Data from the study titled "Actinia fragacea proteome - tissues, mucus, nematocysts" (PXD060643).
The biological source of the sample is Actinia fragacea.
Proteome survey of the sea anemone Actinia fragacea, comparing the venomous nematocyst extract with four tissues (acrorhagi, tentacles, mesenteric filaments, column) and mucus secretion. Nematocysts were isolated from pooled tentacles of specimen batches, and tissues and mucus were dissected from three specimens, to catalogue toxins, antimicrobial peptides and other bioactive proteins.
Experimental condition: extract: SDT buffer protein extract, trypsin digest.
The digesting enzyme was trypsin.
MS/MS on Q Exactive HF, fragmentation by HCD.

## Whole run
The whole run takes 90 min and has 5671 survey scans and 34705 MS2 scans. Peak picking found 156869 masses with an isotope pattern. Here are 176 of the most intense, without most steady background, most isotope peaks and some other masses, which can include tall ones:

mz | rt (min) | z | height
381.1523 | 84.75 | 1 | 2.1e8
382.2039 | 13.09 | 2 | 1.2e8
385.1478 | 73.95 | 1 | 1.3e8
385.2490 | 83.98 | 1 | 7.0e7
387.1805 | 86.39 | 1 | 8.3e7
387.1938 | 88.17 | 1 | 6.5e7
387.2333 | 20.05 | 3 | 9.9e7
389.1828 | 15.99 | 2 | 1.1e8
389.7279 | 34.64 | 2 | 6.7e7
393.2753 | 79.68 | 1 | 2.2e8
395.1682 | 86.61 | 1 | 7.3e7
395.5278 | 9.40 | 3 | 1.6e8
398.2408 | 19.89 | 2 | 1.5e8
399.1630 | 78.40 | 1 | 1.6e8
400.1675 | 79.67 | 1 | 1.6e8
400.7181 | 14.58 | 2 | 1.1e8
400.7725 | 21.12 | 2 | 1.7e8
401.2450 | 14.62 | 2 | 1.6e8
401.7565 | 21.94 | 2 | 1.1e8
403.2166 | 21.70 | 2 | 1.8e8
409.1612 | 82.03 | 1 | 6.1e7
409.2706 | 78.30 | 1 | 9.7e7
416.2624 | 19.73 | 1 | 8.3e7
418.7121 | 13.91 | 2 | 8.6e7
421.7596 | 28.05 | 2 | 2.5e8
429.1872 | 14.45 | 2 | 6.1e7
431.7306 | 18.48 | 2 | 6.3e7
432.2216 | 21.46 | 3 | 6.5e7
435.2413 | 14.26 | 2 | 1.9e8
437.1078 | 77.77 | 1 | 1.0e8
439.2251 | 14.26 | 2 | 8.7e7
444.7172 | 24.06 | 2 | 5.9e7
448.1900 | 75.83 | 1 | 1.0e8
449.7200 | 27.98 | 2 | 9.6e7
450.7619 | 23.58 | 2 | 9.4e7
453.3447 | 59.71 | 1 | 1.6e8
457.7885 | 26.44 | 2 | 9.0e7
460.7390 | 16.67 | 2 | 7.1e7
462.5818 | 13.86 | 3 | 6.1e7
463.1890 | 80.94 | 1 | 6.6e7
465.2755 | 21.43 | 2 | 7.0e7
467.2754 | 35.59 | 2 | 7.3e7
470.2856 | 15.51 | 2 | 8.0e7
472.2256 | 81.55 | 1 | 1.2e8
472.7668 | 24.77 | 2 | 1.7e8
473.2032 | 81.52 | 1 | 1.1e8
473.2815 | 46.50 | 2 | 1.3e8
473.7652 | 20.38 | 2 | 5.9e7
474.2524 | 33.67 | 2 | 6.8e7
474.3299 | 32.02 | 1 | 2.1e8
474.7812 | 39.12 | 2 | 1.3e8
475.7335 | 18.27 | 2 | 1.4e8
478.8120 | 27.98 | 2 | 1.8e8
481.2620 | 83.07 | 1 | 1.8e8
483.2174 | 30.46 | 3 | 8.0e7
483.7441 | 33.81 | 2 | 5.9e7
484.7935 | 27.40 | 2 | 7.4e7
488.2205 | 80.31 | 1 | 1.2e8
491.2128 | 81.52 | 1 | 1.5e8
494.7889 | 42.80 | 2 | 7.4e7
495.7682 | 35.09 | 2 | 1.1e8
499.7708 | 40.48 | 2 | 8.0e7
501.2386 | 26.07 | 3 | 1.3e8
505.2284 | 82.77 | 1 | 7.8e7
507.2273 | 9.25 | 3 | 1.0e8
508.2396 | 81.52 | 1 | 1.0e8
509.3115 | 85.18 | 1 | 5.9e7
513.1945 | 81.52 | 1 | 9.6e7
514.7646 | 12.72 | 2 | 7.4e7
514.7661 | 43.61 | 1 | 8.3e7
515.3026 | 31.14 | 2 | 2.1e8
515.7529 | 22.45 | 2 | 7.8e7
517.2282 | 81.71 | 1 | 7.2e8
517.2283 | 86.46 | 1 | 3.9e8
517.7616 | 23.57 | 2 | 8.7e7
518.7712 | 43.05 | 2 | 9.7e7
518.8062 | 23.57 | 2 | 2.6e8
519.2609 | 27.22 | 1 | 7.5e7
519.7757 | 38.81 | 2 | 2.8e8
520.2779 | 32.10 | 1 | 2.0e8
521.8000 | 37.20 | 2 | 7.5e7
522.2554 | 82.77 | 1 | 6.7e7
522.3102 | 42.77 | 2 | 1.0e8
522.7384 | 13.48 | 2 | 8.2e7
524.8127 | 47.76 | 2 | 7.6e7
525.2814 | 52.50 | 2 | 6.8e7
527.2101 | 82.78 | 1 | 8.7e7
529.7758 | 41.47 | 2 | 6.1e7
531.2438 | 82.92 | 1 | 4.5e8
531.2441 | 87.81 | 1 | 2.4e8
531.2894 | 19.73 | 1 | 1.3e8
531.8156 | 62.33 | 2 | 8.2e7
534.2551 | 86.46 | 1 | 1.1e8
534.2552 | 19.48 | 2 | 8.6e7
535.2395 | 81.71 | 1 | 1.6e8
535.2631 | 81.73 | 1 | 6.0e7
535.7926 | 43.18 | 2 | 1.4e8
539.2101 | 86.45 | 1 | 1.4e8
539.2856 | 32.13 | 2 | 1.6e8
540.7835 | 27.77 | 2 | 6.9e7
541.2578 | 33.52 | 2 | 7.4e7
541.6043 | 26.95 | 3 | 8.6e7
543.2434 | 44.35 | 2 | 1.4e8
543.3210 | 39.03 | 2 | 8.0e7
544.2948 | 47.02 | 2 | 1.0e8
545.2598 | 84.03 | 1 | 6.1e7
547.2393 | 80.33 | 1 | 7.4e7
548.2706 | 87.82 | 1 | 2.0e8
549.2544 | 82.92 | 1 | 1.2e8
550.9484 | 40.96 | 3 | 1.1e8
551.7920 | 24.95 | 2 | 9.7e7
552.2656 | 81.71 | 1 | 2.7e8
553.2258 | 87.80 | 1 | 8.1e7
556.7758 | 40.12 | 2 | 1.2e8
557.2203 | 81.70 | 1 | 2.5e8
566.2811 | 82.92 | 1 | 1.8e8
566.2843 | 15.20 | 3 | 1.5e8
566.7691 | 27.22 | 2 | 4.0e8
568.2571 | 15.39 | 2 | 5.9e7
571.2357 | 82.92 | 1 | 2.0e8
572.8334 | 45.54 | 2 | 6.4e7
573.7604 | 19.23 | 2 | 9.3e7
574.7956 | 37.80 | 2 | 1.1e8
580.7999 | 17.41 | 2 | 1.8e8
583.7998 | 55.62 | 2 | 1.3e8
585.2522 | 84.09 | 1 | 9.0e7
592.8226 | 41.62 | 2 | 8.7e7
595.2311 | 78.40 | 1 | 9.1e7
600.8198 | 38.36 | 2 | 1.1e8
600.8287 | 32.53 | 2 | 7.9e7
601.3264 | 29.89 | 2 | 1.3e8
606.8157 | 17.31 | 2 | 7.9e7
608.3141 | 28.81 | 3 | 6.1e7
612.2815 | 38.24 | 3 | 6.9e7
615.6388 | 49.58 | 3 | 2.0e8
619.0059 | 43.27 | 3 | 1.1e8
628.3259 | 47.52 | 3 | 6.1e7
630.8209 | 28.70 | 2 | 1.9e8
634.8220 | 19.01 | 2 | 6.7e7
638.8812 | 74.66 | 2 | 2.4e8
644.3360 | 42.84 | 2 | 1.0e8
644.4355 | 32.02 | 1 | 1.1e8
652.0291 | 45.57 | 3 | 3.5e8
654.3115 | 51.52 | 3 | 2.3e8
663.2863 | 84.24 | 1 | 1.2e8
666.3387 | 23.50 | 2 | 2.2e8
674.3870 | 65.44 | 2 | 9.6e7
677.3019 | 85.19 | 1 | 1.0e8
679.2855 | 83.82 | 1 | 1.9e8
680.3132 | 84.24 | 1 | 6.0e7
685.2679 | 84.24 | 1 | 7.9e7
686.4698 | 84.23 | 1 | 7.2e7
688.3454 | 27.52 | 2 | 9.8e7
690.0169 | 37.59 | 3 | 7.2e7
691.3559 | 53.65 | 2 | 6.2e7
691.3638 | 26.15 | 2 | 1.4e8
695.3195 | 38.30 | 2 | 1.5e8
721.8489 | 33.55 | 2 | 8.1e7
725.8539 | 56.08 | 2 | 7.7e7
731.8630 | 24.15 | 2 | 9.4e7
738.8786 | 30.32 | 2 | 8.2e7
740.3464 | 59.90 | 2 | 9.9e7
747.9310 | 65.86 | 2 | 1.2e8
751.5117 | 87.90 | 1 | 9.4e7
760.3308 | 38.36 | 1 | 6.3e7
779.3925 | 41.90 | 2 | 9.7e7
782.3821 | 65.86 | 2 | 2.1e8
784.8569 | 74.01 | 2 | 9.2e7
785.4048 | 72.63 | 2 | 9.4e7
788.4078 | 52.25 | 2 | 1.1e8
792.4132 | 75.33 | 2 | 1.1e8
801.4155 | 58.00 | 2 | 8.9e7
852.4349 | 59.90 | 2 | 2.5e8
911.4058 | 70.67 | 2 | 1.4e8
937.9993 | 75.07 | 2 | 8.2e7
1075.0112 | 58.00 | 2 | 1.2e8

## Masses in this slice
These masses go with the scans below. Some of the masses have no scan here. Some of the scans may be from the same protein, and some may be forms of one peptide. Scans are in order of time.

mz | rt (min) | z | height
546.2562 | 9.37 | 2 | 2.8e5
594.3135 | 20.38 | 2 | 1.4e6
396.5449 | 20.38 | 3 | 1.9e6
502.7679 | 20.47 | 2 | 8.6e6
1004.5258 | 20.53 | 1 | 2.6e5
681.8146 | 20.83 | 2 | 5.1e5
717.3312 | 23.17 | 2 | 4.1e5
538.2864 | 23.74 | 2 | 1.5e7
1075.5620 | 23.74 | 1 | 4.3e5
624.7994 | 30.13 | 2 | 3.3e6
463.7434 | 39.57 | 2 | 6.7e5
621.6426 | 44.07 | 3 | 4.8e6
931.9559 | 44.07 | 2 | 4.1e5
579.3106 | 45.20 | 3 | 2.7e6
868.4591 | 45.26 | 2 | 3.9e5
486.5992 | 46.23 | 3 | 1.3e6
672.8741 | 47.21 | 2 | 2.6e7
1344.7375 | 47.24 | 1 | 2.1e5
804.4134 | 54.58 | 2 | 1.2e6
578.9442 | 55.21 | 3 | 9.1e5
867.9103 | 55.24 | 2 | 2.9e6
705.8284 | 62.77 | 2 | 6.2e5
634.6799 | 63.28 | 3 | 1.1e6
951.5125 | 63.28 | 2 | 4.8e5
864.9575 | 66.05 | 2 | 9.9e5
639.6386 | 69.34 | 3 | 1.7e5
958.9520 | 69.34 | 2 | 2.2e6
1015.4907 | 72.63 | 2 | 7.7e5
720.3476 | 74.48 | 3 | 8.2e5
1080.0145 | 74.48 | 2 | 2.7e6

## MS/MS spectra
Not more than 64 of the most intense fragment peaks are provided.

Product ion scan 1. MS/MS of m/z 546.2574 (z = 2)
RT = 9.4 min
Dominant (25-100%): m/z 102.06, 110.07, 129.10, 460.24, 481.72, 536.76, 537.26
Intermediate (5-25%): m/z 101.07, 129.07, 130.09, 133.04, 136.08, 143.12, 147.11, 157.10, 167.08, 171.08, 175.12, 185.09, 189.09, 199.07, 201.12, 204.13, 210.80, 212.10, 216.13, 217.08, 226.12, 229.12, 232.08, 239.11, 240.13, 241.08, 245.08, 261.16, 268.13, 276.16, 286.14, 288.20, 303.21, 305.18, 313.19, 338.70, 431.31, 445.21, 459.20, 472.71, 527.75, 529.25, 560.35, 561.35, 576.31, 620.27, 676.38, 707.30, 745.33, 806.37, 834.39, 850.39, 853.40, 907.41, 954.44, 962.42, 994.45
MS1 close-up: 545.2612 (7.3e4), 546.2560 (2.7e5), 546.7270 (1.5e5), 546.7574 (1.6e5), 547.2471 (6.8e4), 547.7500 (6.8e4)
Putative peptide: PSTVSC(cam)PSKE (prob. 0.99)
From: Uncharacterized protein LOC116304236 (LOC116304236, A0A6P8ISD3, Actinia tenebrosa)
Fragment ions:
* 102.06 = immonium E
* 133.04 = immonium C(cam)
* 157.10 = a2
* 167.08 = b2-H2O
* 185.09 = b2
* 268.13 = b3-H2O
* 276.16 = y2
* 286.14 = b3
* 313.19 = internal PSK
* 445.21 = y8-H2O 2+
* 460.24 = y4
* 537.26 = parent-H2O 2+
* 620.27 = y5
* 707.30 = y6
* 806.37 = y7
* 907.41 = y8
* 994.45 = y9

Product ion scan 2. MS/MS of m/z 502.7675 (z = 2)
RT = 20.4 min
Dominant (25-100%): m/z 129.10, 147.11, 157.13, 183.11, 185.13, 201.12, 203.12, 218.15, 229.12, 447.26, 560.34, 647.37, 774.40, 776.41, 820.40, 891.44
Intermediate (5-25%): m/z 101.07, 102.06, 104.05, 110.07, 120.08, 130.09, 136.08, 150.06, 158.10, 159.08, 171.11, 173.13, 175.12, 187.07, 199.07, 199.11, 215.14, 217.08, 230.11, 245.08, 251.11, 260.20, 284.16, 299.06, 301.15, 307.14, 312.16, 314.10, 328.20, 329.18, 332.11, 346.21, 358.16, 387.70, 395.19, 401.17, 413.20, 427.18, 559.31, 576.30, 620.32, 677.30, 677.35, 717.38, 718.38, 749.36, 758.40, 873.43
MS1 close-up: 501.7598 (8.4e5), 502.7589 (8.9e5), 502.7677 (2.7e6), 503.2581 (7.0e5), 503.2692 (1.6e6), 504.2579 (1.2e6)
Putative peptide: LDESITQAK (prob. 0.99)
From: Uncharacterized protein LOC116289999 (LOC116289999, A0A6P8HJQ9, Actinia tenebrosa)
Fragment ions:
* 101.07 = immonium Q
* 102.06 = immonium E
* 129.10 = y1-H2O
* 130.09 = y1-NH3
* 147.11 = y1
* 199.07 = internal ES-H2O
* 201.12 = a2
* 215.14 = internal IT
* 217.08 = internal ES
* 218.15 = y2
* 229.12 = b2
* 230.11 = internal TQ
* 245.08 = internal DE
* 301.15 = internal TQA
* 314.10 = internal DES-H2O
* 328.20 = y3-H2O
* 329.18 = y3-NH3
* 332.11 = internal DES
* 346.21 = y3
* 358.16 = b3
* 427.18 = b4-H2O
* 447.26 = y4
* 560.34 = y5
* 647.37 = y6
* 758.40 = y7-H2O
* 776.41 = y7
* 873.43 = y8-H2O
* 891.44 = y8

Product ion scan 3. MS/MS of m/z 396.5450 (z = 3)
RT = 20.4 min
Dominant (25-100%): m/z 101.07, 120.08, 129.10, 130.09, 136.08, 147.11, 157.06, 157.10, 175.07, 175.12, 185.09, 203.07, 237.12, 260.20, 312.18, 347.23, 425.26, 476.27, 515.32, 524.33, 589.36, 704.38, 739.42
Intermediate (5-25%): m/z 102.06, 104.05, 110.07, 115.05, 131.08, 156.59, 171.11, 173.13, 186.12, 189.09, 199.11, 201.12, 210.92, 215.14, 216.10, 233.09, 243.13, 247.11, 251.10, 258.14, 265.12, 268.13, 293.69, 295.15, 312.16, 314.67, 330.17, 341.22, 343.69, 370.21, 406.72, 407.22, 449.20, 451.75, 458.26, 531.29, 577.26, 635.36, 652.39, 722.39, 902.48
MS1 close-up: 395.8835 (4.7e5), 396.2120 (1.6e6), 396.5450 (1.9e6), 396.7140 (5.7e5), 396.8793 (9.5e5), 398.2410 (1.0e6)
Putative peptide: SPTYSQVIHR (prob. 0.99)
From: Methanethiol oxidase (LOC116301526, A0A6P8IIG1, Actinia tenebrosa)
Fragment ions:
* 101.07 = immonium Q
* 110.07 = immonium H
* 136.08 = immonium Y
* 156.59 = y2 2+
* 157.10 = a2
* 175.12 = y1
* 185.09 = b2
* 258.14 = a3
* 268.13 = b3-H2O
* 295.15 = y2-NH3
* 312.18 = y2
* 341.22 = internal QVI
* 370.21 = y6 2+
* 425.26 = y3
* 449.20 = b4
* 451.75 = y7 2+
* 524.33 = y4
* 577.26 = internal PTYSQ
* 635.36 = y5-NH3
* 652.39 = y5
* 722.39 = y6-NH3
* 739.42 = y6
* 902.48 = y7
Apparently also in the isolation window: SDLESLK, charge 2, m/z 396.21; its peaks: y1 147.11, b2 203.07, y2 260.20, y3 347.23, y4 476.27, y5 589.36, y6 704.38

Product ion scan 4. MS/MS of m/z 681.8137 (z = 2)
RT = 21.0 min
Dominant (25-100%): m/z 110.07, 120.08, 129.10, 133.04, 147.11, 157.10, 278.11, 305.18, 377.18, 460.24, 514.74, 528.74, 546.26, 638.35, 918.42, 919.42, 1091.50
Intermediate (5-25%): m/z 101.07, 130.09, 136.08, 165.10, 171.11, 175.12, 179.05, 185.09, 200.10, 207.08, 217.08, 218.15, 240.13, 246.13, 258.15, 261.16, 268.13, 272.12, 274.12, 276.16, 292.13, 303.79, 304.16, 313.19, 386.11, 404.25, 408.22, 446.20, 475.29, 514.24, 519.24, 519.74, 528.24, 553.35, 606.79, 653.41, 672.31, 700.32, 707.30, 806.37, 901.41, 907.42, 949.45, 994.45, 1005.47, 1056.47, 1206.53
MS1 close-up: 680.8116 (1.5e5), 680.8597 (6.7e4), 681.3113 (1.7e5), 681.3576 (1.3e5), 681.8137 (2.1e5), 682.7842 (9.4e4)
Compared with scan 1, this peptide measures about 271.11 Da heavier. Shared peaks include that scan's y2, y4, y6, y7, y8 and y9.
Putative peptide: GVDPSTVSC(cam)PSKE (prob. 0.99)
From: Uncharacterized protein LOC116304236 (LOC116304236, A0A6P8ISD3, Actinia tenebrosa)
Fragment ions:
* 129.10 = a2
* 133.04 = immonium C(cam)
* 157.10 = b2
* 258.15 = y2-H2O
* 272.12 = b3
* 276.16 = y2
* 313.19 = internal PSK
* 460.24 = y4
* 546.26 = y10 2+
* 707.30 = y6
* 806.37 = y7
* 907.42 = y8
* 994.45 = y9
* 1091.50 = y10
* 1206.53 = y11

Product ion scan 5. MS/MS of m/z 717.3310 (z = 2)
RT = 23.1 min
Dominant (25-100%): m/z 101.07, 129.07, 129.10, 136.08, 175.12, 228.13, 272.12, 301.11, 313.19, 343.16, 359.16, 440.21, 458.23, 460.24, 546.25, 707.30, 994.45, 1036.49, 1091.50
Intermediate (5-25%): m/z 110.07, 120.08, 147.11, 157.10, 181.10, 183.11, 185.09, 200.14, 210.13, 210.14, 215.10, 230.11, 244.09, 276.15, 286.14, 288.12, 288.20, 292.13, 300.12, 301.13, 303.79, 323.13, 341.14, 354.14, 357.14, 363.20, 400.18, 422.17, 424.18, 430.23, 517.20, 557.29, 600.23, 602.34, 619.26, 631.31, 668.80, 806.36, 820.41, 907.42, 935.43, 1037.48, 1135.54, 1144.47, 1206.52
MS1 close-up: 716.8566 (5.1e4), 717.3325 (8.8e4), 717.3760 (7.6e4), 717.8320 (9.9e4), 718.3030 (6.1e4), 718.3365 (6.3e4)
Compared with scan 4, the neutral mass is about 71.03 Da heavier. Shared peaks include scan 4's y4, y6, y7, y8, y9, y10, y10 2+ and y11. Shifted by that mass: scan 4's b2 to 228.13 (b3 here), b3 to 343.16 (b4 here).
Putative peptide: AGVDPSTVSC(cam)PSKE (prob. 0.99)
From: Uncharacterized protein LOC116304236 (LOC116304236, A0A6P8ISD3, Actinia tenebrosa)
Fragment ions:
* 101.07 = a2
* 129.07 = b2
* 200.14 = a3
* 228.13 = b3
* 272.12 = internal GVD
* 276.15 = y2
* 286.14 = internal PST
* 300.12 = internal DPS
* 313.19 = internal PSK
* 343.16 = b4
* 440.21 = b5
* 460.24 = y4
* 546.25 = y10 2+
* 707.30 = y6
* 806.36 = y7
* 907.42 = y8
* 994.45 = y9
* 1091.50 = y10
* 1206.52 = y11

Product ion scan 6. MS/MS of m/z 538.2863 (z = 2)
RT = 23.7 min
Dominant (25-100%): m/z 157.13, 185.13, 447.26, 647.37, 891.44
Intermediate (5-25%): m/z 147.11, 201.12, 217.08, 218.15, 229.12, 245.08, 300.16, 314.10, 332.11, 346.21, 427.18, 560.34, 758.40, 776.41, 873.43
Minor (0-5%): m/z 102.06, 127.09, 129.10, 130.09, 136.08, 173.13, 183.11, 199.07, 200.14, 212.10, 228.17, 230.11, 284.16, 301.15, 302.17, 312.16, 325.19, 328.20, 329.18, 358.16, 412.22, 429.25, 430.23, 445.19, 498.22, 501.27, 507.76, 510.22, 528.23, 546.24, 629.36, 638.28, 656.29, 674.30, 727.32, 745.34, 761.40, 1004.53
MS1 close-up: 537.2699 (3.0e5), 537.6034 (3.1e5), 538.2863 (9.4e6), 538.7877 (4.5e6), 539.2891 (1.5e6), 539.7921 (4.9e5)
Compared with scan 2, this peptide measures about 71.04 Da heavier. The peaks in common include that scan's y1, y2, y3, y4, y5, y6, y7 and y8. Moved by the same mass: that scan's b2 to 300.16 (b3 here).
Putative peptide: ALDESITQAK (prob. 0.99)
From: Uncharacterized protein LOC116289999 (LOC116289999, A0A6P8HJQ9, Actinia tenebrosa)
Fragment ions:
* 102.06 = immonium E
* 129.10 = y1-H2O
* 130.09 = y1-NH3
* 147.11 = y1
* 157.13 = a2
* 185.13 = b2
* 199.07 = internal ES-H2O
* 200.14 = y2-H2O
* 201.12 = y2-NH3
* 212.10 = internal TQ-H2O
* 217.08 = internal ES
* 218.15 = y2
* 229.12 = internal LD
* 230.11 = internal TQ
* 245.08 = internal DE
* 284.16 = internal SIT-H2O
* 300.16 = b3
* 301.15 = internal TQA
* 302.17 = internal SIT
* 314.10 = internal DES-H2O
* 328.20 = y3-H2O
* 329.18 = y3-NH3
* 332.11 = internal DES
* 346.21 = y3
* 358.16 = internal LDE
* 429.25 = y4-H2O
* 430.23 = y4-NH3
* 445.19 = internal LDES
* 447.26 = y4
* 498.22 = b5-H2O
* 560.34 = y5
* 629.36 = y6-H2O
* 647.37 = y6
* 758.40 = y7-H2O
* 776.41 = y7
* 873.43 = y8-H2O
* 891.44 = y8
* 1004.53 = y9

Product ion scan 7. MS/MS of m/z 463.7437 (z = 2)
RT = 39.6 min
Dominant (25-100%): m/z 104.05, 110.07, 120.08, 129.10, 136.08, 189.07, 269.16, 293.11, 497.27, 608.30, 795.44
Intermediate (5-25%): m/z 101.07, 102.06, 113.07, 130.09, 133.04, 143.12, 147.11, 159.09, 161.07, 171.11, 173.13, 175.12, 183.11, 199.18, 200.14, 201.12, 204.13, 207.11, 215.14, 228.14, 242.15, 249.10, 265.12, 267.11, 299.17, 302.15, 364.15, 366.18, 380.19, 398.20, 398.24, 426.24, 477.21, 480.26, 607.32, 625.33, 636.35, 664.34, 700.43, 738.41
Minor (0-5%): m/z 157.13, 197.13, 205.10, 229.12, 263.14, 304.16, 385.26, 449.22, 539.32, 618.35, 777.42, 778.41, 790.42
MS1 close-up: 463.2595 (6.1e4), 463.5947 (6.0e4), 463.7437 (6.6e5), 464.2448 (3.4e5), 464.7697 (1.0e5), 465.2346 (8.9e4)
Putative peptide: MGLQVEHI (prob. 0.99)
From: Uncharacterized protein LOC116304236 (LOC116304236, A0A6P8ISD3, Actinia tenebrosa)
Fragment ions:
* 101.07 = immonium Q
* 102.06 = immonium E
* 104.05 = immonium M
* 110.07 = immonium H
* 143.12 = internal GL-CO
* 161.07 = a2
* 171.11 = internal GL
* 189.07 = b2
* 200.14 = internal QV-CO
* 201.12 = internal VE-CO
* 228.14 = internal QV
* 229.12 = internal VE
* 242.15 = internal LQ
* 249.10 = internal EH-H2O
* 267.11 = internal EH
* 269.16 = y2
* 299.17 = internal GLQ
* 302.15 = b3
* 304.16 = y5-H2O 2+
* 366.18 = internal VEH
* 380.19 = y3-H2O
* 398.20 = y3
* 398.24 = internal GLQV
* 497.27 = y4
* 607.32 = y5-H2O
* 608.30 = y5-NH3
* 625.33 = y5
* 738.41 = y6
* 777.42 = y7-H2O
* 778.41 = y7-NH3
* 795.44 = y7

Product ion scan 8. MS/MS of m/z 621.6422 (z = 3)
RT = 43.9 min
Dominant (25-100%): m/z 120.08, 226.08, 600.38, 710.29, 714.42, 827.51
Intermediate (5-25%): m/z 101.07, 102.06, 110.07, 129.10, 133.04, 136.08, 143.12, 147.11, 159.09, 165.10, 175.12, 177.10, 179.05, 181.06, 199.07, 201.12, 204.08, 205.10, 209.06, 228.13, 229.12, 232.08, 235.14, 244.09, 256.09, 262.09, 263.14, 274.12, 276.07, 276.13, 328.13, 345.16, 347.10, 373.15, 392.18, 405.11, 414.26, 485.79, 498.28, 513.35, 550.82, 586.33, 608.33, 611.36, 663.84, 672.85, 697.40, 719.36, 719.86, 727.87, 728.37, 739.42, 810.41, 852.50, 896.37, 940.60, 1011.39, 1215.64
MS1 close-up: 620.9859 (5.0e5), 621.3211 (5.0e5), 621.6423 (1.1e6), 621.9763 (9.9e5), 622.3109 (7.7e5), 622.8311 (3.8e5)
Putative peptide: ENFQEDC(cam)ILNSPLRK (prob. 0.99)
From: Uncharacterized protein LOC116289999 (LOC116289999, A0A6P8HJQ9, Actinia tenebrosa)
Fragment ions:
* 101.07 = immonium Q
* 102.06 = a1
* 120.08 = immonium F
* 129.10 = y1-H2O
* 133.04 = immonium C(cam)
* 147.11 = y1
* 226.08 = b2-H2O
* 228.13 = internal LN
* 244.09 = b2
* 274.12 = internal C(cam)I
* 276.07 = internal DC(cam)
* 276.13 = internal FQ
* 373.15 = b3-H2O
* 405.11 = internal EDC(cam)
* 414.26 = y7 2+
* 513.35 = y4
* 550.82 = y9 2+
* 600.38 = y5
* 608.33 = y10 2+
* 663.84 = y11-H2O 2+
* 672.85 = y11 2+
* 697.40 = y6-NH3
* 714.42 = y6
* 727.87 = y12-H2O 2+
* 728.37 = y12-NH3 2+
* 810.41 = y13 2+
* 827.51 = y7
* 940.60 = y8

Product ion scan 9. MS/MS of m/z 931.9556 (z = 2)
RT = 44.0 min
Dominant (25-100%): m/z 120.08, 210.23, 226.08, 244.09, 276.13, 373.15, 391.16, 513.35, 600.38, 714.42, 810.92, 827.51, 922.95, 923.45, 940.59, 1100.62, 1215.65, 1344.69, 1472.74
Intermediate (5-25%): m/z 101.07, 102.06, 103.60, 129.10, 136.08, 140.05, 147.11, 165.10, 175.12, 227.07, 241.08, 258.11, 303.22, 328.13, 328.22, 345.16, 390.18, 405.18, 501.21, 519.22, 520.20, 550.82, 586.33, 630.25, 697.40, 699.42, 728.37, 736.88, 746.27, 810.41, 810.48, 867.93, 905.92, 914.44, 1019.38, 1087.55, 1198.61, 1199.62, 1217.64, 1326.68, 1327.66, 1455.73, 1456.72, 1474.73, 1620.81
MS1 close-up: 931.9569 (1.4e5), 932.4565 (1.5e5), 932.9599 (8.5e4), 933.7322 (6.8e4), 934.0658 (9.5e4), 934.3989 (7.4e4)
The same neutral mass as scan 8, at another charge and at about the same time. Shared peaks include that scan's y1, y4, y5, y6, y7, y8, y9 2+ and y13 2+.
Putative peptide: ENFQEDC(cam)ILNSPLRK (prob. 0.99)
From: Uncharacterized protein LOC116289999 (LOC116289999, A0A6P8HJQ9, Actinia tenebrosa)
Fragment ions:
* 101.07 = immonium Q
* 102.06 = a1
* 120.08 = immonium F
* 129.10 = y1-H2O
* 147.11 = y1
* 226.08 = b2-H2O
* 227.07 = b2-NH3
* 244.09 = b2
* 258.11 = internal QE
* 276.13 = internal FQ
* 303.22 = y2
* 373.15 = b3-H2O
* 390.18 = internal NFQ
* 391.16 = b3
* 405.18 = internal FQE
* 501.21 = b4-H2O
* 513.35 = y4
* 519.22 = b4
* 520.20 = internal FQED
* 550.82 = y9 2+
* 600.38 = y5
* 630.25 = b5-H2O
* 697.40 = y6-NH3
* 714.42 = y6
* 728.37 = y12-NH3 2+
* 736.88 = y12 2+
* 810.41 = y13 2+
* 810.48 = y7-NH3
* 810.92 = y13 2+ 13C
* 827.51 = y7
* 922.95 = parent-H2O 2+
* 923.45 = parent-NH3 2+
* 940.59 = y8
* 1019.38 = b8-NH3
* 1100.62 = y9
* 1215.65 = y10
* 1326.68 = y11-H2O
* 1327.66 = y11-NH3
* 1344.69 = y11
* 1455.73 = y12-NH3
* 1456.72 = y12-NH3 13C
* 1472.74 = y12

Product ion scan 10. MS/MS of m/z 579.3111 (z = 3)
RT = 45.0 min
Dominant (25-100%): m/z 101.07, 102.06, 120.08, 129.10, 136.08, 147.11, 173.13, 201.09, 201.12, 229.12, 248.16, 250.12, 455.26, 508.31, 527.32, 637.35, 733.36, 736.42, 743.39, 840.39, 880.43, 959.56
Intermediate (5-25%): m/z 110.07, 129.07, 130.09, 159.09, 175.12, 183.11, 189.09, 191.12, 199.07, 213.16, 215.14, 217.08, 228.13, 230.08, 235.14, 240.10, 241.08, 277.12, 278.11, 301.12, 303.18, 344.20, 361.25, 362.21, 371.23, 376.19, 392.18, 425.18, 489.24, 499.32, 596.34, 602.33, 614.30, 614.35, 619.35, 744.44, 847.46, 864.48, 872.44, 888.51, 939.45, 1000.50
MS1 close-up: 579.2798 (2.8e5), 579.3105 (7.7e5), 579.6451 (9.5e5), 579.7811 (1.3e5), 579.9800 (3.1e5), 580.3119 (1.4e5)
Putative peptide: KIEGVSEEQVEFLTK (prob. 0.99)
From: Uncharacterized protein LOC116289999 (LOC116289999, A0A6P8HJQ9, Actinia tenebrosa)
Fragment ions:
* 101.07 = immonium Q
* 102.06 = immonium E
* 120.08 = immonium F
* 129.10 = y1-H2O
* 130.09 = y1-NH3
* 147.11 = y1
* 248.16 = y2
* 344.20 = internal FLT-H2O
* 361.25 = y3
* 362.21 = internal FLT
* 371.23 = b3
* 376.19 = internal VEF
* 499.32 = a5
* 508.31 = y4
* 527.32 = b5
* 596.34 = b6-H2O
* 614.35 = b6
* 619.35 = y5-H2O
* 637.35 = y5
* 736.42 = y6
* 743.39 = b7
* 847.46 = y7-NH3
* 864.48 = y7
* 872.44 = b8
* 1000.50 = b9

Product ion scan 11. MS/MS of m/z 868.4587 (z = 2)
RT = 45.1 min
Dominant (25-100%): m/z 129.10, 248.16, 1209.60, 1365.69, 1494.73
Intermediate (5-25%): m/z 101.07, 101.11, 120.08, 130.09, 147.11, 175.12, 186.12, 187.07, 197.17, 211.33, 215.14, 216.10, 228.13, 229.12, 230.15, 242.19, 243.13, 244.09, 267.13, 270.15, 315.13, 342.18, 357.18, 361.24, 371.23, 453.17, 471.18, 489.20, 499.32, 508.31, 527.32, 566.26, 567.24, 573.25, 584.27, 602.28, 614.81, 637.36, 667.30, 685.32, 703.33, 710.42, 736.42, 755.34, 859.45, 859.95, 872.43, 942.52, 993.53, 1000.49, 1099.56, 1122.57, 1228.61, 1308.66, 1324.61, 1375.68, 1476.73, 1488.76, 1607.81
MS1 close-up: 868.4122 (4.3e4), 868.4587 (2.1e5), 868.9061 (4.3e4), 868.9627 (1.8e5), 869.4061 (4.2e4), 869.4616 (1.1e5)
Same neutral mass as scan 10, in a different charge state and at about the same time. Recurring here: that scan's b8, b9, y1, y2, y3, y4, y5 and y6.
Putative peptide: KIEGVSEEQVEFLTK (prob. 0.99)
From: Uncharacterized protein LOC116289999 (LOC116289999, A0A6P8HJQ9, Actinia tenebrosa)
Fragment ions:
* 101.07 = immonium Q
* 101.11 = a1
* 120.08 = immonium F
* 129.10 = y1-H2O
* 130.09 = y1-NH3
* 147.11 = y1
* 187.07 = internal EG
* 215.14 = internal LT
* 228.13 = internal QV
* 229.12 = internal VE
* 230.15 = y2-H2O
* 242.19 = b2
* 243.13 = internal IE
* 248.16 = y2
* 357.18 = internal EQV
* 361.24 = y3
* 371.23 = b3
* 499.32 = a5
* 508.31 = y4
* 527.32 = b5
* 614.81 = b11 2+
* 637.36 = y5
* 736.42 = y6
* 859.45 = parent-H2O 2+
* 859.95 = parent-NH3 2+
* 872.43 = b8
* 993.53 = y8
* 1000.49 = b9
* 1099.56 = b10
* 1122.57 = y9
* 1209.60 = y10
* 1228.61 = b11
* 1308.66 = y11
* 1365.69 = y12
* 1375.68 = b12
* 1476.73 = y13-H2O
* 1488.76 = b13
* 1494.73 = y13
* 1607.81 = y14

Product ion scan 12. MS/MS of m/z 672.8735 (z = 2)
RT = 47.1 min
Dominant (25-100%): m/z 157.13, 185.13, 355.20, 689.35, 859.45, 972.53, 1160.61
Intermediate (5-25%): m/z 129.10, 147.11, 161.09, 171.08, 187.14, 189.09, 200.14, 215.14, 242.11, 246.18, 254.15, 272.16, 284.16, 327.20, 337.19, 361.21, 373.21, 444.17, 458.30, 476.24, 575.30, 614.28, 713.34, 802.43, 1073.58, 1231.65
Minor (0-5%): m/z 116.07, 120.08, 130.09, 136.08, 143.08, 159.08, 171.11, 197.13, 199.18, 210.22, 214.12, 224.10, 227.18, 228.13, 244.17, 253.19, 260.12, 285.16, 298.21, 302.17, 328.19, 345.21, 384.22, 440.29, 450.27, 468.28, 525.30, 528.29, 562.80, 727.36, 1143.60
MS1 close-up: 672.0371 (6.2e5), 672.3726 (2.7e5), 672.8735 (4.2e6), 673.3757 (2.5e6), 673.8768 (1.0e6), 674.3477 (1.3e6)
Putative peptide: IASTLGLNVDDVK (prob. 0.99)
From: Uncharacterized protein LOC116289999 (LOC116289999, A0A6P8HJQ9, Actinia tenebrosa)
Fragment ions:
* 129.10 = y1-H2O
* 130.09 = y1-NH3
* 147.11 = y1
* 157.13 = a2
* 159.08 = internal AS
* 161.09 = internal ST-CO
* 171.08 = internal ST-H2O
* 171.11 = internal LG
* 185.13 = b2
* 187.14 = internal TL-CO
* 189.09 = internal ST
* 197.13 = internal TL-H2O
* 200.14 = internal LN-CO
* 214.12 = internal NV
* 215.14 = internal TL
* 228.13 = internal LN
* 242.11 = internal AST-H2O
* 244.17 = a3
* 246.18 = y2
* 254.15 = b3-H2O
* 260.12 = internal AST
* 272.16 = b3
* 284.16 = internal STL-H2O
* 285.16 = internal GLN
* 302.17 = internal STL
* 327.20 = internal LNV
* 345.21 = a4
* 355.20 = b4-H2O
* 361.21 = y3
* 373.21 = b4
* 384.22 = internal GLNV
* 444.17 = internal NVDD
* 468.28 = b5-H2O
* 476.24 = y4
* 525.30 = b6-H2O
* 528.29 = y10-H2O 2+
* 575.30 = y5
* 689.35 = y6
* 802.43 = y7
* 859.45 = y8
* 972.53 = y9
* 1073.58 = y10
* 1143.60 = y11-NH3
* 1160.61 = y11
* 1231.65 = y12

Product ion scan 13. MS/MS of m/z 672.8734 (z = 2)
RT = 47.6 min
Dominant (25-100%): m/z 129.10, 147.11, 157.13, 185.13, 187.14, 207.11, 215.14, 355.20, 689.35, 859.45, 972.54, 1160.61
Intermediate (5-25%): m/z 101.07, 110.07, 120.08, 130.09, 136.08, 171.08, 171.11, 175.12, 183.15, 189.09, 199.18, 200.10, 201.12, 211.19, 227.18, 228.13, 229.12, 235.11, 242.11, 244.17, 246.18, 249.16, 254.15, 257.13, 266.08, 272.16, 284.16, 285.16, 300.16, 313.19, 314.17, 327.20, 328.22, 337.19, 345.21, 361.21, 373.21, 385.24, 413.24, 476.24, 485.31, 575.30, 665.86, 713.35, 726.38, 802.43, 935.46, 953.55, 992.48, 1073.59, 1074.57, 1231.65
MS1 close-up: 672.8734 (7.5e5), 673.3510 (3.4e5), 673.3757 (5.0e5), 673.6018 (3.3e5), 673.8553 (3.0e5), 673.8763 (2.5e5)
Same precursor as scan 12. The peaks in common include scan 12's y5, y6, y7, y8, y9, y10, y11 and y12.
Putative peptide: IASTLGLNVDDVK (prob. 0.99)
From: Uncharacterized protein LOC116289999 (LOC116289999, A0A6P8HJQ9, Actinia tenebrosa)
Fragment ions:
* 129.10 = y1-H2O
* 130.09 = y1-NH3
* 147.11 = y1
* 157.13 = a2
* 171.08 = internal ST-H2O
* 171.11 = internal LG
* 185.13 = b2
* 187.14 = internal TL-CO
* 189.09 = internal ST
* 215.14 = internal TL
* 228.13 = internal LN
* 244.17 = a3
* 246.18 = y2
* 254.15 = b3-H2O
* 272.16 = b3
* 285.16 = internal GLN
* 327.20 = internal LNV
* 345.21 = a4
* 355.20 = b4-H2O
* 361.21 = y3
* 373.21 = b4
* 385.24 = internal TLGL
* 476.24 = y4
* 575.30 = y5
* 689.35 = y6
* 802.43 = y7
* 859.45 = y8
* 972.54 = y9
* 1073.59 = y10
* 1160.61 = y11
* 1231.65 = y12

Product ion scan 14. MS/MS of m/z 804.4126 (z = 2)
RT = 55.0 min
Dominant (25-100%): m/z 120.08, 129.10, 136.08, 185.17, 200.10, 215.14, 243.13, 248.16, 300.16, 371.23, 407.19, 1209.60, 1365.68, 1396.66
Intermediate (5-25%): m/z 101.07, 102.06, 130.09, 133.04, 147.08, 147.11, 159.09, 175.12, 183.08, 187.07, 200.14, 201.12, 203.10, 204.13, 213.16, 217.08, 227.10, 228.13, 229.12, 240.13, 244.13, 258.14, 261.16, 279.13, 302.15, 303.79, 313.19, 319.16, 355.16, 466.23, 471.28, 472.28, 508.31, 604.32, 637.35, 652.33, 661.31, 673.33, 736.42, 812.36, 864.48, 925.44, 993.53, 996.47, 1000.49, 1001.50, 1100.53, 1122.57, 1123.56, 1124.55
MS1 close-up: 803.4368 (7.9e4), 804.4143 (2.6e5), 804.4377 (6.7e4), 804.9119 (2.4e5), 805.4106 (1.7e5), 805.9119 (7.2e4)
Compared with scan 11, this peptide measures about 128.09 Da lighter. The peaks in common include that scan's y2, y4, y5, y6, y8, y9, y10 and y12. Shifted by that mass: that scan's b3 to 243.13 (b2 here).
Putative peptide: IEGVSEEQVEFLTK (prob. 0.99)
From: Uncharacterized protein LOC116289999 (LOC116289999, A0A6P8HJQ9, Actinia tenebrosa)
Fragment ions:
* 101.07 = immonium Q
* 102.06 = immonium E
* 120.08 = immonium F
* 129.10 = y1-H2O
* 130.09 = y1-NH3
* 147.11 = y1
* 187.07 = internal EG
* 200.14 = internal QV-CO
* 201.12 = internal VE-CO
* 215.14 = a2
* 217.08 = internal SE
* 228.13 = internal QV
* 229.12 = internal VE
* 243.13 = b2
* 244.13 = internal GVS
* 248.16 = y2
* 261.16 = internal FL
* 300.16 = b3
* 508.31 = y4
* 637.35 = y5
* 736.42 = y6
* 864.48 = y7
* 993.53 = y8
* 1122.57 = y9
* 1209.60 = y10
* 1365.68 = y12

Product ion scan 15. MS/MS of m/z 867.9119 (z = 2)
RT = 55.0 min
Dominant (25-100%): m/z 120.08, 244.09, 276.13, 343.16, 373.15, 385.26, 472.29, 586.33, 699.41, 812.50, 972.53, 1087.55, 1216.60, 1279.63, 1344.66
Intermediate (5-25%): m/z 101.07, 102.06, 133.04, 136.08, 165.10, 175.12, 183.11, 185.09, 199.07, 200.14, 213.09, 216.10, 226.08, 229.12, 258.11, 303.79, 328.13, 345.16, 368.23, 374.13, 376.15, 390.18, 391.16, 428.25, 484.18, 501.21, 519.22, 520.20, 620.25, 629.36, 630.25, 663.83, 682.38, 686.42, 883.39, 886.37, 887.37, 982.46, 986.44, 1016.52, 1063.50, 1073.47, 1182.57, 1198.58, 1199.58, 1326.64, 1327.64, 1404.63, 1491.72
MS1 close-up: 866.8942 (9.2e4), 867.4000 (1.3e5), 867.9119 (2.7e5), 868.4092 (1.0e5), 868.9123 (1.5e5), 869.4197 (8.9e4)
Against scan 9, this peptide measures about 128.09 Da lighter. Recurring here: that scan's b2, b3 and b4. Moved by the same mass: scan 9's y4 to 385.26 (y3 here), y5 to 472.29 (y4 here), y6 to 586.33 (y5 here), y7 to 699.41 (y6 here), y8 to 812.50 (y7 here).
Putative peptide: ENFQEDC(cam)ILNSPLR (prob. 0.99)
From: Uncharacterized protein LOC116289999 (LOC116289999, A0A6P8HJQ9, Actinia tenebrosa)
Fragment ions:
* 101.07 = immonium Q
* 102.06 = a1
* 120.08 = immonium F
* 133.04 = immonium C(cam)
* 175.12 = y1
* 185.09 = internal SP
* 216.10 = a2
* 226.08 = b2-H2O
* 244.09 = b2
* 258.11 = internal QE
* 276.13 = internal FQ
* 368.23 = y3-NH3
* 373.15 = b3-H2O
* 374.13 = b3-NH3
* 385.26 = y3
* 390.18 = internal NFQ
* 391.16 = b3
* 428.25 = internal ILNS
* 472.29 = y4
* 501.21 = b4-H2O
* 519.22 = b4
* 520.20 = internal FQED
* 586.33 = y5
* 630.25 = b5-H2O
* 663.83 = y11-H2O 2+
* 682.38 = y6-NH3
* 699.41 = y6
* 812.50 = y7
* 972.53 = y8
* 1087.55 = y9
* 1198.58 = y10-H2O
* 1199.58 = y10-NH3
* 1216.60 = y10
* 1326.64 = y11-H2O
* 1327.64 = y11-NH3
* 1344.66 = y11
* 1491.72 = y12

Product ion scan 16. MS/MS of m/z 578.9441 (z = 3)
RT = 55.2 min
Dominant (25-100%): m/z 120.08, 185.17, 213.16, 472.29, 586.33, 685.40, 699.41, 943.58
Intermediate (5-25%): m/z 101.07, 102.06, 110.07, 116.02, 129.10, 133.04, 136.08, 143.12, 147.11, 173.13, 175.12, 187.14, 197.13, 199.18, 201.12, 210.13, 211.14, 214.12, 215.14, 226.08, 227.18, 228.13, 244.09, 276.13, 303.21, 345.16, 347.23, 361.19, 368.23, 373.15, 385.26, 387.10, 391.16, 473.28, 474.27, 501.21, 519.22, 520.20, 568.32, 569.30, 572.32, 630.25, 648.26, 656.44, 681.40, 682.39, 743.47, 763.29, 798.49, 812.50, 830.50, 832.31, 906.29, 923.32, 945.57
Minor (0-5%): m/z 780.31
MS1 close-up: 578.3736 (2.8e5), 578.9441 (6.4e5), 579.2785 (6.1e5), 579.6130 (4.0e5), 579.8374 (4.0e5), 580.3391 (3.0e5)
Same neutral mass as scan 15, at another charge and at about the same time. Recurring here: scan 15's b3, b4, y1, y3, y4, y5, y6 and y7.
Putative peptide: ENFQEDC(cam)ILNSPLR (prob. 0.99)
From: Uncharacterized protein LOC116289999 (LOC116289999, A0A6P8HJQ9, Actinia tenebrosa)
Fragment ions:
* 101.07 = immonium Q
* 102.06 = a1
* 120.08 = immonium F
* 133.04 = immonium C(cam)
* 175.12 = y1
* 199.18 = internal IL-CO
* 211.14 = internal PL
* 226.08 = b2-H2O
* 227.18 = internal IL
* 228.13 = y4-NH3 2+
* 244.09 = b2
* 276.13 = internal FQ
* 368.23 = y3-NH3
* 373.15 = b3-H2O
* 385.26 = y3
* 391.16 = b3
* 472.29 = y4
* 501.21 = b4-H2O
* 519.22 = b4
* 520.20 = internal FQED
* 568.32 = y5-H2O
* 569.30 = y5-NH3
* 586.33 = y5
* 630.25 = b5-H2O
* 648.26 = b5
* 681.40 = y6-H2O
* 682.39 = y6-NH3
* 699.41 = y6
* 763.29 = b6
* 812.50 = y7
* 906.29 = b7-NH3
* 923.32 = b7

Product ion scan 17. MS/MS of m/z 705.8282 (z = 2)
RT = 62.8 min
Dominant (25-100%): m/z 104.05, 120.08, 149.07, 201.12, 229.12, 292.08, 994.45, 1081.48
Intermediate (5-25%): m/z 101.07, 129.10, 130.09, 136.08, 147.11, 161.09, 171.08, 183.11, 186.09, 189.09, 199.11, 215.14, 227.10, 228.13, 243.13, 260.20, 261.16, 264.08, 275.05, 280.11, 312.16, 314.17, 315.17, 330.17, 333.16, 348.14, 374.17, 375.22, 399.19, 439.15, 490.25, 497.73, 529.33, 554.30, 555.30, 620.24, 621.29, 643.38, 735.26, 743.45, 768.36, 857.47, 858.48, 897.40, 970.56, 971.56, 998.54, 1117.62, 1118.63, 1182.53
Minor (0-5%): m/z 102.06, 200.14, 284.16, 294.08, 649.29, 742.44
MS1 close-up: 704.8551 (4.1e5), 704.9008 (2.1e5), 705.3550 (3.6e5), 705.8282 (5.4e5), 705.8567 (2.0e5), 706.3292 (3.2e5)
Putative peptide: DLTSPEFMDDLK (prob. 0.99)
From: Uncharacterized protein LOC116289999 (LOC116289999, A0A6P8HJQ9, Actinia tenebrosa)
Fragment ions:
* 102.06 = immonium E
* 104.05 = immonium M
* 120.08 = immonium F
* 129.10 = y1-H2O
* 130.09 = y1-NH3
* 147.11 = y1
* 161.09 = internal TS-CO
* 171.08 = internal TS-H2O
* 189.09 = internal TS
* 199.11 = internal PE-CO
* 201.12 = a2
* 215.14 = internal LT
* 227.10 = internal PE
* 229.12 = b2
* 260.20 = y2
* 312.16 = b3-H2O
* 330.17 = b3
* 374.17 = internal PEF
* 375.22 = y3
* 399.19 = b4-H2O
* 490.25 = y4
* 497.73 = y8 2+
* 620.24 = internal PEFMD
* 621.29 = y5
* 735.26 = internal PEFMDD
* 768.36 = y6
* 897.40 = y7
* 994.45 = y8
* 1081.48 = y9
* 1182.53 = y10
Apparently also in the isolation window: MC(cam)FLDVNPTALK, charge 2, m/z 704.85; its peaks: b2 292.08, b3 439.15, y5 529.33, y6 643.38, y7 742.44, y8 857.47, y9 970.56, y10 1117.62

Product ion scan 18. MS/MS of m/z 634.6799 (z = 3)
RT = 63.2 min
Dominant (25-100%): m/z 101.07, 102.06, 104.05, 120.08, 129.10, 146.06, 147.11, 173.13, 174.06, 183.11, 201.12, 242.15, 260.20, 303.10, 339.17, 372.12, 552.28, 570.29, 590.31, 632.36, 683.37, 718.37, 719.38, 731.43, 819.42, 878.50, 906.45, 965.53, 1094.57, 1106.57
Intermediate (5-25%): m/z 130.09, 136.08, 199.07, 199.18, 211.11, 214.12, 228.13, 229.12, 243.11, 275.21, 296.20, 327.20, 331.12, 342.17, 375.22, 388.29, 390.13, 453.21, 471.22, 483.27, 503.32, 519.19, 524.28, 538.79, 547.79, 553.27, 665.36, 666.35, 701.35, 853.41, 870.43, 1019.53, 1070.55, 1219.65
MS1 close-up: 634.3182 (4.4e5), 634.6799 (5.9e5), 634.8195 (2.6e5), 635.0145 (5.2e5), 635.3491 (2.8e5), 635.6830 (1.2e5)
Putative peptide: EVQNVILSLSTQSQDLK (prob. 0.99)
From: Uncharacterized protein LOC116289999 (LOC116289999, A0A6P8HJQ9, Actinia tenebrosa)
Fragment ions:
* 101.07 = immonium Q
* 102.06 = a1
* 129.10 = y1-H2O
* 130.09 = y1-NH3
* 147.11 = y1
* 201.12 = a2
* 211.11 = b2-H2O
* 214.12 = internal NV
* 228.13 = internal VQ
* 229.12 = b2
* 243.11 = internal QN
* 260.20 = y2
* 327.20 = internal NVI
* 331.12 = internal SQD
* 339.17 = b3-H2O
* 342.17 = internal VQN
* 375.22 = y3
* 453.21 = b4-H2O
* 471.22 = b4
* 552.28 = b5-H2O
* 570.29 = b5
* 590.31 = y5
* 665.36 = b6-H2O
* 666.35 = b6-NH3
* 683.37 = b6
* 701.35 = y6-NH3
* 718.37 = y6
* 819.42 = y7
* 906.45 = y8
* 1019.53 = y9
* 1106.57 = y10
* 1219.65 = y11

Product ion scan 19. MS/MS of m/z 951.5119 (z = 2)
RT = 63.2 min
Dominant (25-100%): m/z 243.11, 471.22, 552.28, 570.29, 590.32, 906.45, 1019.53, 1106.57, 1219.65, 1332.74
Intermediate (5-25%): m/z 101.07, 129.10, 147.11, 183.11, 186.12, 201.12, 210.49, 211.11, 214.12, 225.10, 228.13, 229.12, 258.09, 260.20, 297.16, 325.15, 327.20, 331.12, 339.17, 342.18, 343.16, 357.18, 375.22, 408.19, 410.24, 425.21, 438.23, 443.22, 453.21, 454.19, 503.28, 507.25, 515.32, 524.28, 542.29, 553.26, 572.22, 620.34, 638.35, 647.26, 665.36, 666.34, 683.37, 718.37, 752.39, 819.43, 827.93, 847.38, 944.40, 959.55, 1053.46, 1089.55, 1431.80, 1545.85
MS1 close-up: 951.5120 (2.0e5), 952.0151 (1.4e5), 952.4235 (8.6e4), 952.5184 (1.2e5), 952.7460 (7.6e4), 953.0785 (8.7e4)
The same neutral mass as scan 18, at another charge and at about the same time. The peaks in common include scan 18's y2, y3, y5, y6, y8, y9, y10 and y11.
Putative peptide: EVQNVILSLSTQSQDLK (prob. 0.99)
From: Uncharacterized protein LOC116289999 (LOC116289999, A0A6P8HJQ9, Actinia tenebrosa)
Fragment ions:
* 101.07 = immonium Q
* 129.10 = y1-H2O
* 147.11 = y1
* 186.12 = internal NV-CO
* 201.12 = a2
* 211.11 = b2-H2O
* 214.12 = internal NV
* 228.13 = internal VQ
* 229.12 = b2
* 243.11 = internal QN
* 260.20 = y2
* 327.20 = internal NVI
* 331.12 = internal SQD
* 339.17 = b3-H2O
* 342.18 = internal VQN
* 357.18 = b3
* 375.22 = y3
* 443.22 = a4
* 453.21 = b4-H2O
* 454.19 = b4-NH3
* 471.22 = b4
* 503.28 = y4
* 542.29 = a5
* 552.28 = b5-H2O
* 553.26 = b5-NH3
* 570.29 = b5
* 590.32 = y5
* 665.36 = b6-H2O
* 666.34 = b6-NH3
* 683.37 = b6
* 718.37 = y6
* 906.45 = y8
* 1019.53 = y9
* 1106.57 = y10
* 1219.65 = y11
* 1332.74 = y12
* 1431.80 = y13
* 1545.85 = y14

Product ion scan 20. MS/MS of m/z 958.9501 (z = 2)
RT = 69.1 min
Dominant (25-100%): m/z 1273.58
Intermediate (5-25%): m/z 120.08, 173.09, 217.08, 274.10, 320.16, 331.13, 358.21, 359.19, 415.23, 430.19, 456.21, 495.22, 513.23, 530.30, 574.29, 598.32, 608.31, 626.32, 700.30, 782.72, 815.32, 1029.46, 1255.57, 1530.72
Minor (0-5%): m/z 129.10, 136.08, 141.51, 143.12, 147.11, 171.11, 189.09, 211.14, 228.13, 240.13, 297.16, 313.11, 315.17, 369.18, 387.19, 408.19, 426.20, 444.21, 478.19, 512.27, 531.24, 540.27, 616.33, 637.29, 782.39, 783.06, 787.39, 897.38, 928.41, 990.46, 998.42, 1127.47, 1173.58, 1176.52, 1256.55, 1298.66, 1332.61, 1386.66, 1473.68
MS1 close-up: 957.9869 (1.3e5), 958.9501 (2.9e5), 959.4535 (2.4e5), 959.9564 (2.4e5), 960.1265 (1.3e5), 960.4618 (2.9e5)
Putative peptide: SEGLGSIPFTLDC(cam)YTEK (prob. 0.99)
From: Uncharacterized protein LOC116289999 (LOC116289999, A0A6P8HJQ9, Actinia tenebrosa)
Fragment ions:
* 120.08 = immonium F
* 129.10 = y1-H2O
* 136.08 = immonium Y
* 143.12 = internal GL-CO
* 147.11 = y1
* 171.11 = internal GL
* 189.09 = a2
* 211.14 = internal IP
* 217.08 = b2
* 228.13 = internal GLG
* 274.10 = b3
* 315.17 = internal GLGS
* 358.21 = internal IPF
* 359.19 = y3-H2O
* 369.18 = b4-H2O
* 387.19 = b4
* 426.20 = b5-H2O
* 444.21 = b5
* 513.23 = b6-H2O
* 531.24 = b6
* 540.27 = y4
* 574.29 = internal PFTLD
* 626.32 = b7-H2O
* 637.29 = y10 2+
* 700.30 = y5
* 815.32 = y6
* 928.41 = y7
* 1029.46 = y8
* 1176.52 = y9
* 1255.57 = y10-H2O
* 1256.55 = y10-NH3
* 1273.58 = y10
* 1386.66 = y11
* 1473.68 = y12
* 1530.72 = y13

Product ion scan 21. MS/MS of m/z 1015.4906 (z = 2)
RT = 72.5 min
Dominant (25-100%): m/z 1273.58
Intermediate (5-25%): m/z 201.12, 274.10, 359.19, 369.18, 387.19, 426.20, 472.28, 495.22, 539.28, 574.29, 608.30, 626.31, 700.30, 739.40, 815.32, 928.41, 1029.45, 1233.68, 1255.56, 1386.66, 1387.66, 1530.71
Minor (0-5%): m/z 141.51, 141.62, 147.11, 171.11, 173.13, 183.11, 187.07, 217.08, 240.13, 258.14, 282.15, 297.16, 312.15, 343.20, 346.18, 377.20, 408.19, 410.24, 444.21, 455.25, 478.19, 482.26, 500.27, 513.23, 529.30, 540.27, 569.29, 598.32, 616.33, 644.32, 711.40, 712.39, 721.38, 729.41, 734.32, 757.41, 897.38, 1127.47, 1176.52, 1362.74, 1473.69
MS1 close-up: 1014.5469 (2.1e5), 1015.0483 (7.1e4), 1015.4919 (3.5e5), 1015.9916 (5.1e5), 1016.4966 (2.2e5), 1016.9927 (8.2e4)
Against scan 20, this peptide measures about 113.08 Da heavier. Shared peaks include scan 20's y6, y7, y8, y9, y10, y11, y12 and y13. Moved by the same mass: scan 20's b3 to 387.19 (b4 here), b4 to 500.27 (b5 here), b6 to 644.32 (b7 here).
Putative peptide: LSEGLGSIPFTLDC(cam)YTEK (prob. 0.99)
From: Uncharacterized protein LOC116289999 (LOC116289999, A0A6P8HJQ9, Actinia tenebrosa)
Fragment ions:
* 147.11 = y1
* 171.11 = internal GL
* 173.13 = a2
* 183.11 = b2-H2O
* 187.07 = internal EG
* 201.12 = b2
* 217.08 = internal SE
* 258.14 = y2-H2O
* 274.10 = internal SEG
* 312.15 = b3-H2O
* 346.18 = internal PFT
* 359.19 = y3-H2O
* 369.18 = b4-H2O
* 377.20 = y3
* 387.19 = b4
* 472.28 = a5
* 482.26 = b5-H2O
* 500.27 = b5
* 539.28 = b6-H2O
* 540.27 = y4
* 574.29 = internal PFTLD
* 616.33 = a7
* 626.31 = b7-H2O
* 644.32 = b7
* 700.30 = y5
* 729.41 = a8
* 734.32 = internal PFTLDC(cam)
* 739.40 = b8-H2O
* 757.41 = b8
* 815.32 = y6
* 928.41 = y7
* 1029.45 = y8
* 1176.52 = y9
* 1255.56 = y10-H2O
* 1273.58 = y10
* 1386.66 = y11
* 1387.66 = y11 13C
* 1473.69 = y12
* 1530.71 = y13

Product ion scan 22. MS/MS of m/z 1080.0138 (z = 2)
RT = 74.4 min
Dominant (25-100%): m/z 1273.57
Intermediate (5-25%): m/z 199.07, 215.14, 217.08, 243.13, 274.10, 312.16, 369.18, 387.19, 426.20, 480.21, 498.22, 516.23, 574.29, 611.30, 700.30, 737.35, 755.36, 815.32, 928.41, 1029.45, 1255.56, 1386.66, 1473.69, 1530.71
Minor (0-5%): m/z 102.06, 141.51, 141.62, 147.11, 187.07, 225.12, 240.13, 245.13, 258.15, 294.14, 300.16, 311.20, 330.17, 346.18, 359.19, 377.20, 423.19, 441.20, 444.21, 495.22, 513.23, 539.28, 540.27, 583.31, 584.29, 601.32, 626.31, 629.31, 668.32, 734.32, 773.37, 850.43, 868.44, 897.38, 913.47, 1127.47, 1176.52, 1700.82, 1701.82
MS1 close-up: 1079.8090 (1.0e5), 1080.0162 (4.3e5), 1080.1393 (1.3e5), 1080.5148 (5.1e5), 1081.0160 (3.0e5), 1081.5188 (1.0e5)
Compared with scan 21, the neutral mass is about 129.05 Da heavier. The peaks in common include that scan's y6, y7, y8, y9, y10, y11, y12 and y13. Shifted by that mass: scan 21's b2 to 330.17 (b3 here), b4 to 516.23 (b5 here), b5 to 629.31 (b6 here), b7 to 773.37 (b8 here).
Putative peptide: ELSEGLGSIPFTLDC(cam)YTEK (prob. 0.99)
From: Uncharacterized protein LOC116289999 (LOC116289999, A0A6P8HJQ9, Actinia tenebrosa)
Fragment ions:
* 102.06 = a1
* 147.11 = y1
* 187.07 = internal EG
* 199.07 = internal SE-H2O
* 215.14 = a2
* 217.08 = internal SE
* 225.12 = b2-H2O
* 243.13 = b2
* 245.13 = internal PF
* 258.15 = y2-H2O
* 274.10 = internal SEG
* 300.16 = internal EGL
* 312.16 = b3-H2O
* 330.17 = b3
* 346.18 = internal PFT
* 359.19 = y3-H2O
* 377.20 = y3
* 387.19 = internal LSEG
* 441.20 = b4-H2O
* 498.22 = b5-H2O
* 516.23 = b5
* 540.27 = y4
* 574.29 = internal PFTLD
* 601.32 = a6
* 611.30 = b6-H2O
* 629.31 = b6
* 668.32 = b7-H2O
* 700.30 = y5
* 734.32 = internal PFTLDC(cam)
* 737.35 = y12 2+
* 755.36 = b8-H2O
* 773.37 = b8
* 815.32 = y6
* 868.44 = b9-H2O
* 928.41 = y7
* 1029.45 = y8
* 1176.52 = y9
* 1255.56 = y10-H2O
* 1273.57 = y10
* 1386.66 = y11
* 1473.69 = y12
* 1530.71 = y13
* 1700.82 = y15
* 1701.82 = y15 13C

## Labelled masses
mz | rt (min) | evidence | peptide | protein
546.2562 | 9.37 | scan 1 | PSTVSC(cam)PSKE | Uncharacterized protein LOC116304236 (A0A6P8ISD3)
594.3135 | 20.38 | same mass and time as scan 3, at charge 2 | SPTYSQVIHR | Methanethiol oxidase (A0A6P8IIG1)
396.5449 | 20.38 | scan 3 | SPTYSQVIHR | Methanethiol oxidase (A0A6P8IIG1)
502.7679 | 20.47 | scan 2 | LDESITQAK | Uncharacterized protein LOC116289999 (A0A6P8HJQ9)
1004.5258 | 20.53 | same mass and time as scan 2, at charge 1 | LDESITQAK | Uncharacterized protein LOC116289999 (A0A6P8HJQ9)
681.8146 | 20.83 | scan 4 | GVDPSTVSC(cam)PSKE | Uncharacterized protein LOC116304236 (A0A6P8ISD3)
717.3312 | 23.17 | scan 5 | AGVDPSTVSC(cam)PSKE | Uncharacterized protein LOC116304236 (A0A6P8ISD3)
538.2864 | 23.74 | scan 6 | ALDESITQAK | Uncharacterized protein LOC116289999 (A0A6P8HJQ9)
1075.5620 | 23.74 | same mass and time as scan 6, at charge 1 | ALDESITQAK | Uncharacterized protein LOC116289999 (A0A6P8HJQ9)
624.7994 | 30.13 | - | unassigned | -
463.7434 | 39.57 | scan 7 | MGLQVEHI | Uncharacterized protein LOC116304236 (A0A6P8ISD3)
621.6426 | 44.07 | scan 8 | ENFQEDC(cam)ILNSPLRK | Uncharacterized protein LOC116289999 (A0A6P8HJQ9)
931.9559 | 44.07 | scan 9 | ENFQEDC(cam)ILNSPLRK | Uncharacterized protein LOC116289999 (A0A6P8HJQ9)
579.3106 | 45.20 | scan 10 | KIEGVSEEQVEFLTK | Uncharacterized protein LOC116289999 (A0A6P8HJQ9)
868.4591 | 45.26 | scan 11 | KIEGVSEEQVEFLTK | Uncharacterized protein LOC116289999 (A0A6P8HJQ9)
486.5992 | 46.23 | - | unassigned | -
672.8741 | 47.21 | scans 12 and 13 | IASTLGLNVDDVK | Uncharacterized protein LOC116289999 (A0A6P8HJQ9)
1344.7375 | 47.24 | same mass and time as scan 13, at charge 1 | IASTLGLNVDDVK | Uncharacterized protein LOC116289999 (A0A6P8HJQ9)
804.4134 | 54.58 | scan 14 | IEGVSEEQVEFLTK | Uncharacterized protein LOC116289999 (A0A6P8HJQ9)
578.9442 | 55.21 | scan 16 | ENFQEDC(cam)ILNSPLR | Uncharacterized protein LOC116289999 (A0A6P8HJQ9)
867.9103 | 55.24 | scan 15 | ENFQEDC(cam)ILNSPLR | Uncharacterized protein LOC116289999 (A0A6P8HJQ9)
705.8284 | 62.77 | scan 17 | DLTSPEFMDDLK | Uncharacterized protein LOC116289999 (A0A6P8HJQ9)
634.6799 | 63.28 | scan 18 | EVQNVILSLSTQSQDLK | Uncharacterized protein LOC116289999 (A0A6P8HJQ9)
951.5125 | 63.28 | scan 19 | EVQNVILSLSTQSQDLK | Uncharacterized protein LOC116289999 (A0A6P8HJQ9)
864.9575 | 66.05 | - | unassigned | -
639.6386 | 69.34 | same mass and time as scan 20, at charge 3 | SEGLGSIPFTLDC(cam)YTEK | Uncharacterized protein LOC116289999 (A0A6P8HJQ9)
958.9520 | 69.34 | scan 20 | SEGLGSIPFTLDC(cam)YTEK | Uncharacterized protein LOC116289999 (A0A6P8HJQ9)
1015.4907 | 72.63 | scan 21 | LSEGLGSIPFTLDC(cam)YTEK | Uncharacterized protein LOC116289999 (A0A6P8HJQ9)
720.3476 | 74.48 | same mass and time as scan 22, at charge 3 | ELSEGLGSIPFTLDC(cam)YTEK | Uncharacterized protein LOC116289999 (A0A6P8HJQ9)
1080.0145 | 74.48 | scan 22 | ELSEGLGSIPFTLDC(cam)YTEK | Uncharacterized protein LOC116289999 (A0A6P8HJQ9)

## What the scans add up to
- Scans 1, 4, 5 and 7: 4 peptides of Uncharacterized protein LOC116304236 (LOC116304236, A0A6P8ISD3, Actinia tenebrosa). These scans cover residues 45-52 and 93-106 of its 106 residues.
- Scans 2, 6, 8, 9, 10, 11, 12, 13, 14, 15, 16, 17, 18, 19, 20, 21 and 22: 12 peptides of Uncharacterized protein LOC116289999 (LOC116289999, A0A6P8HJQ9, Actinia tenebrosa). These scans cover residues 33-42, 58-86, 114-132, 193-207, 226-240 and 271-283 of its 287 residues.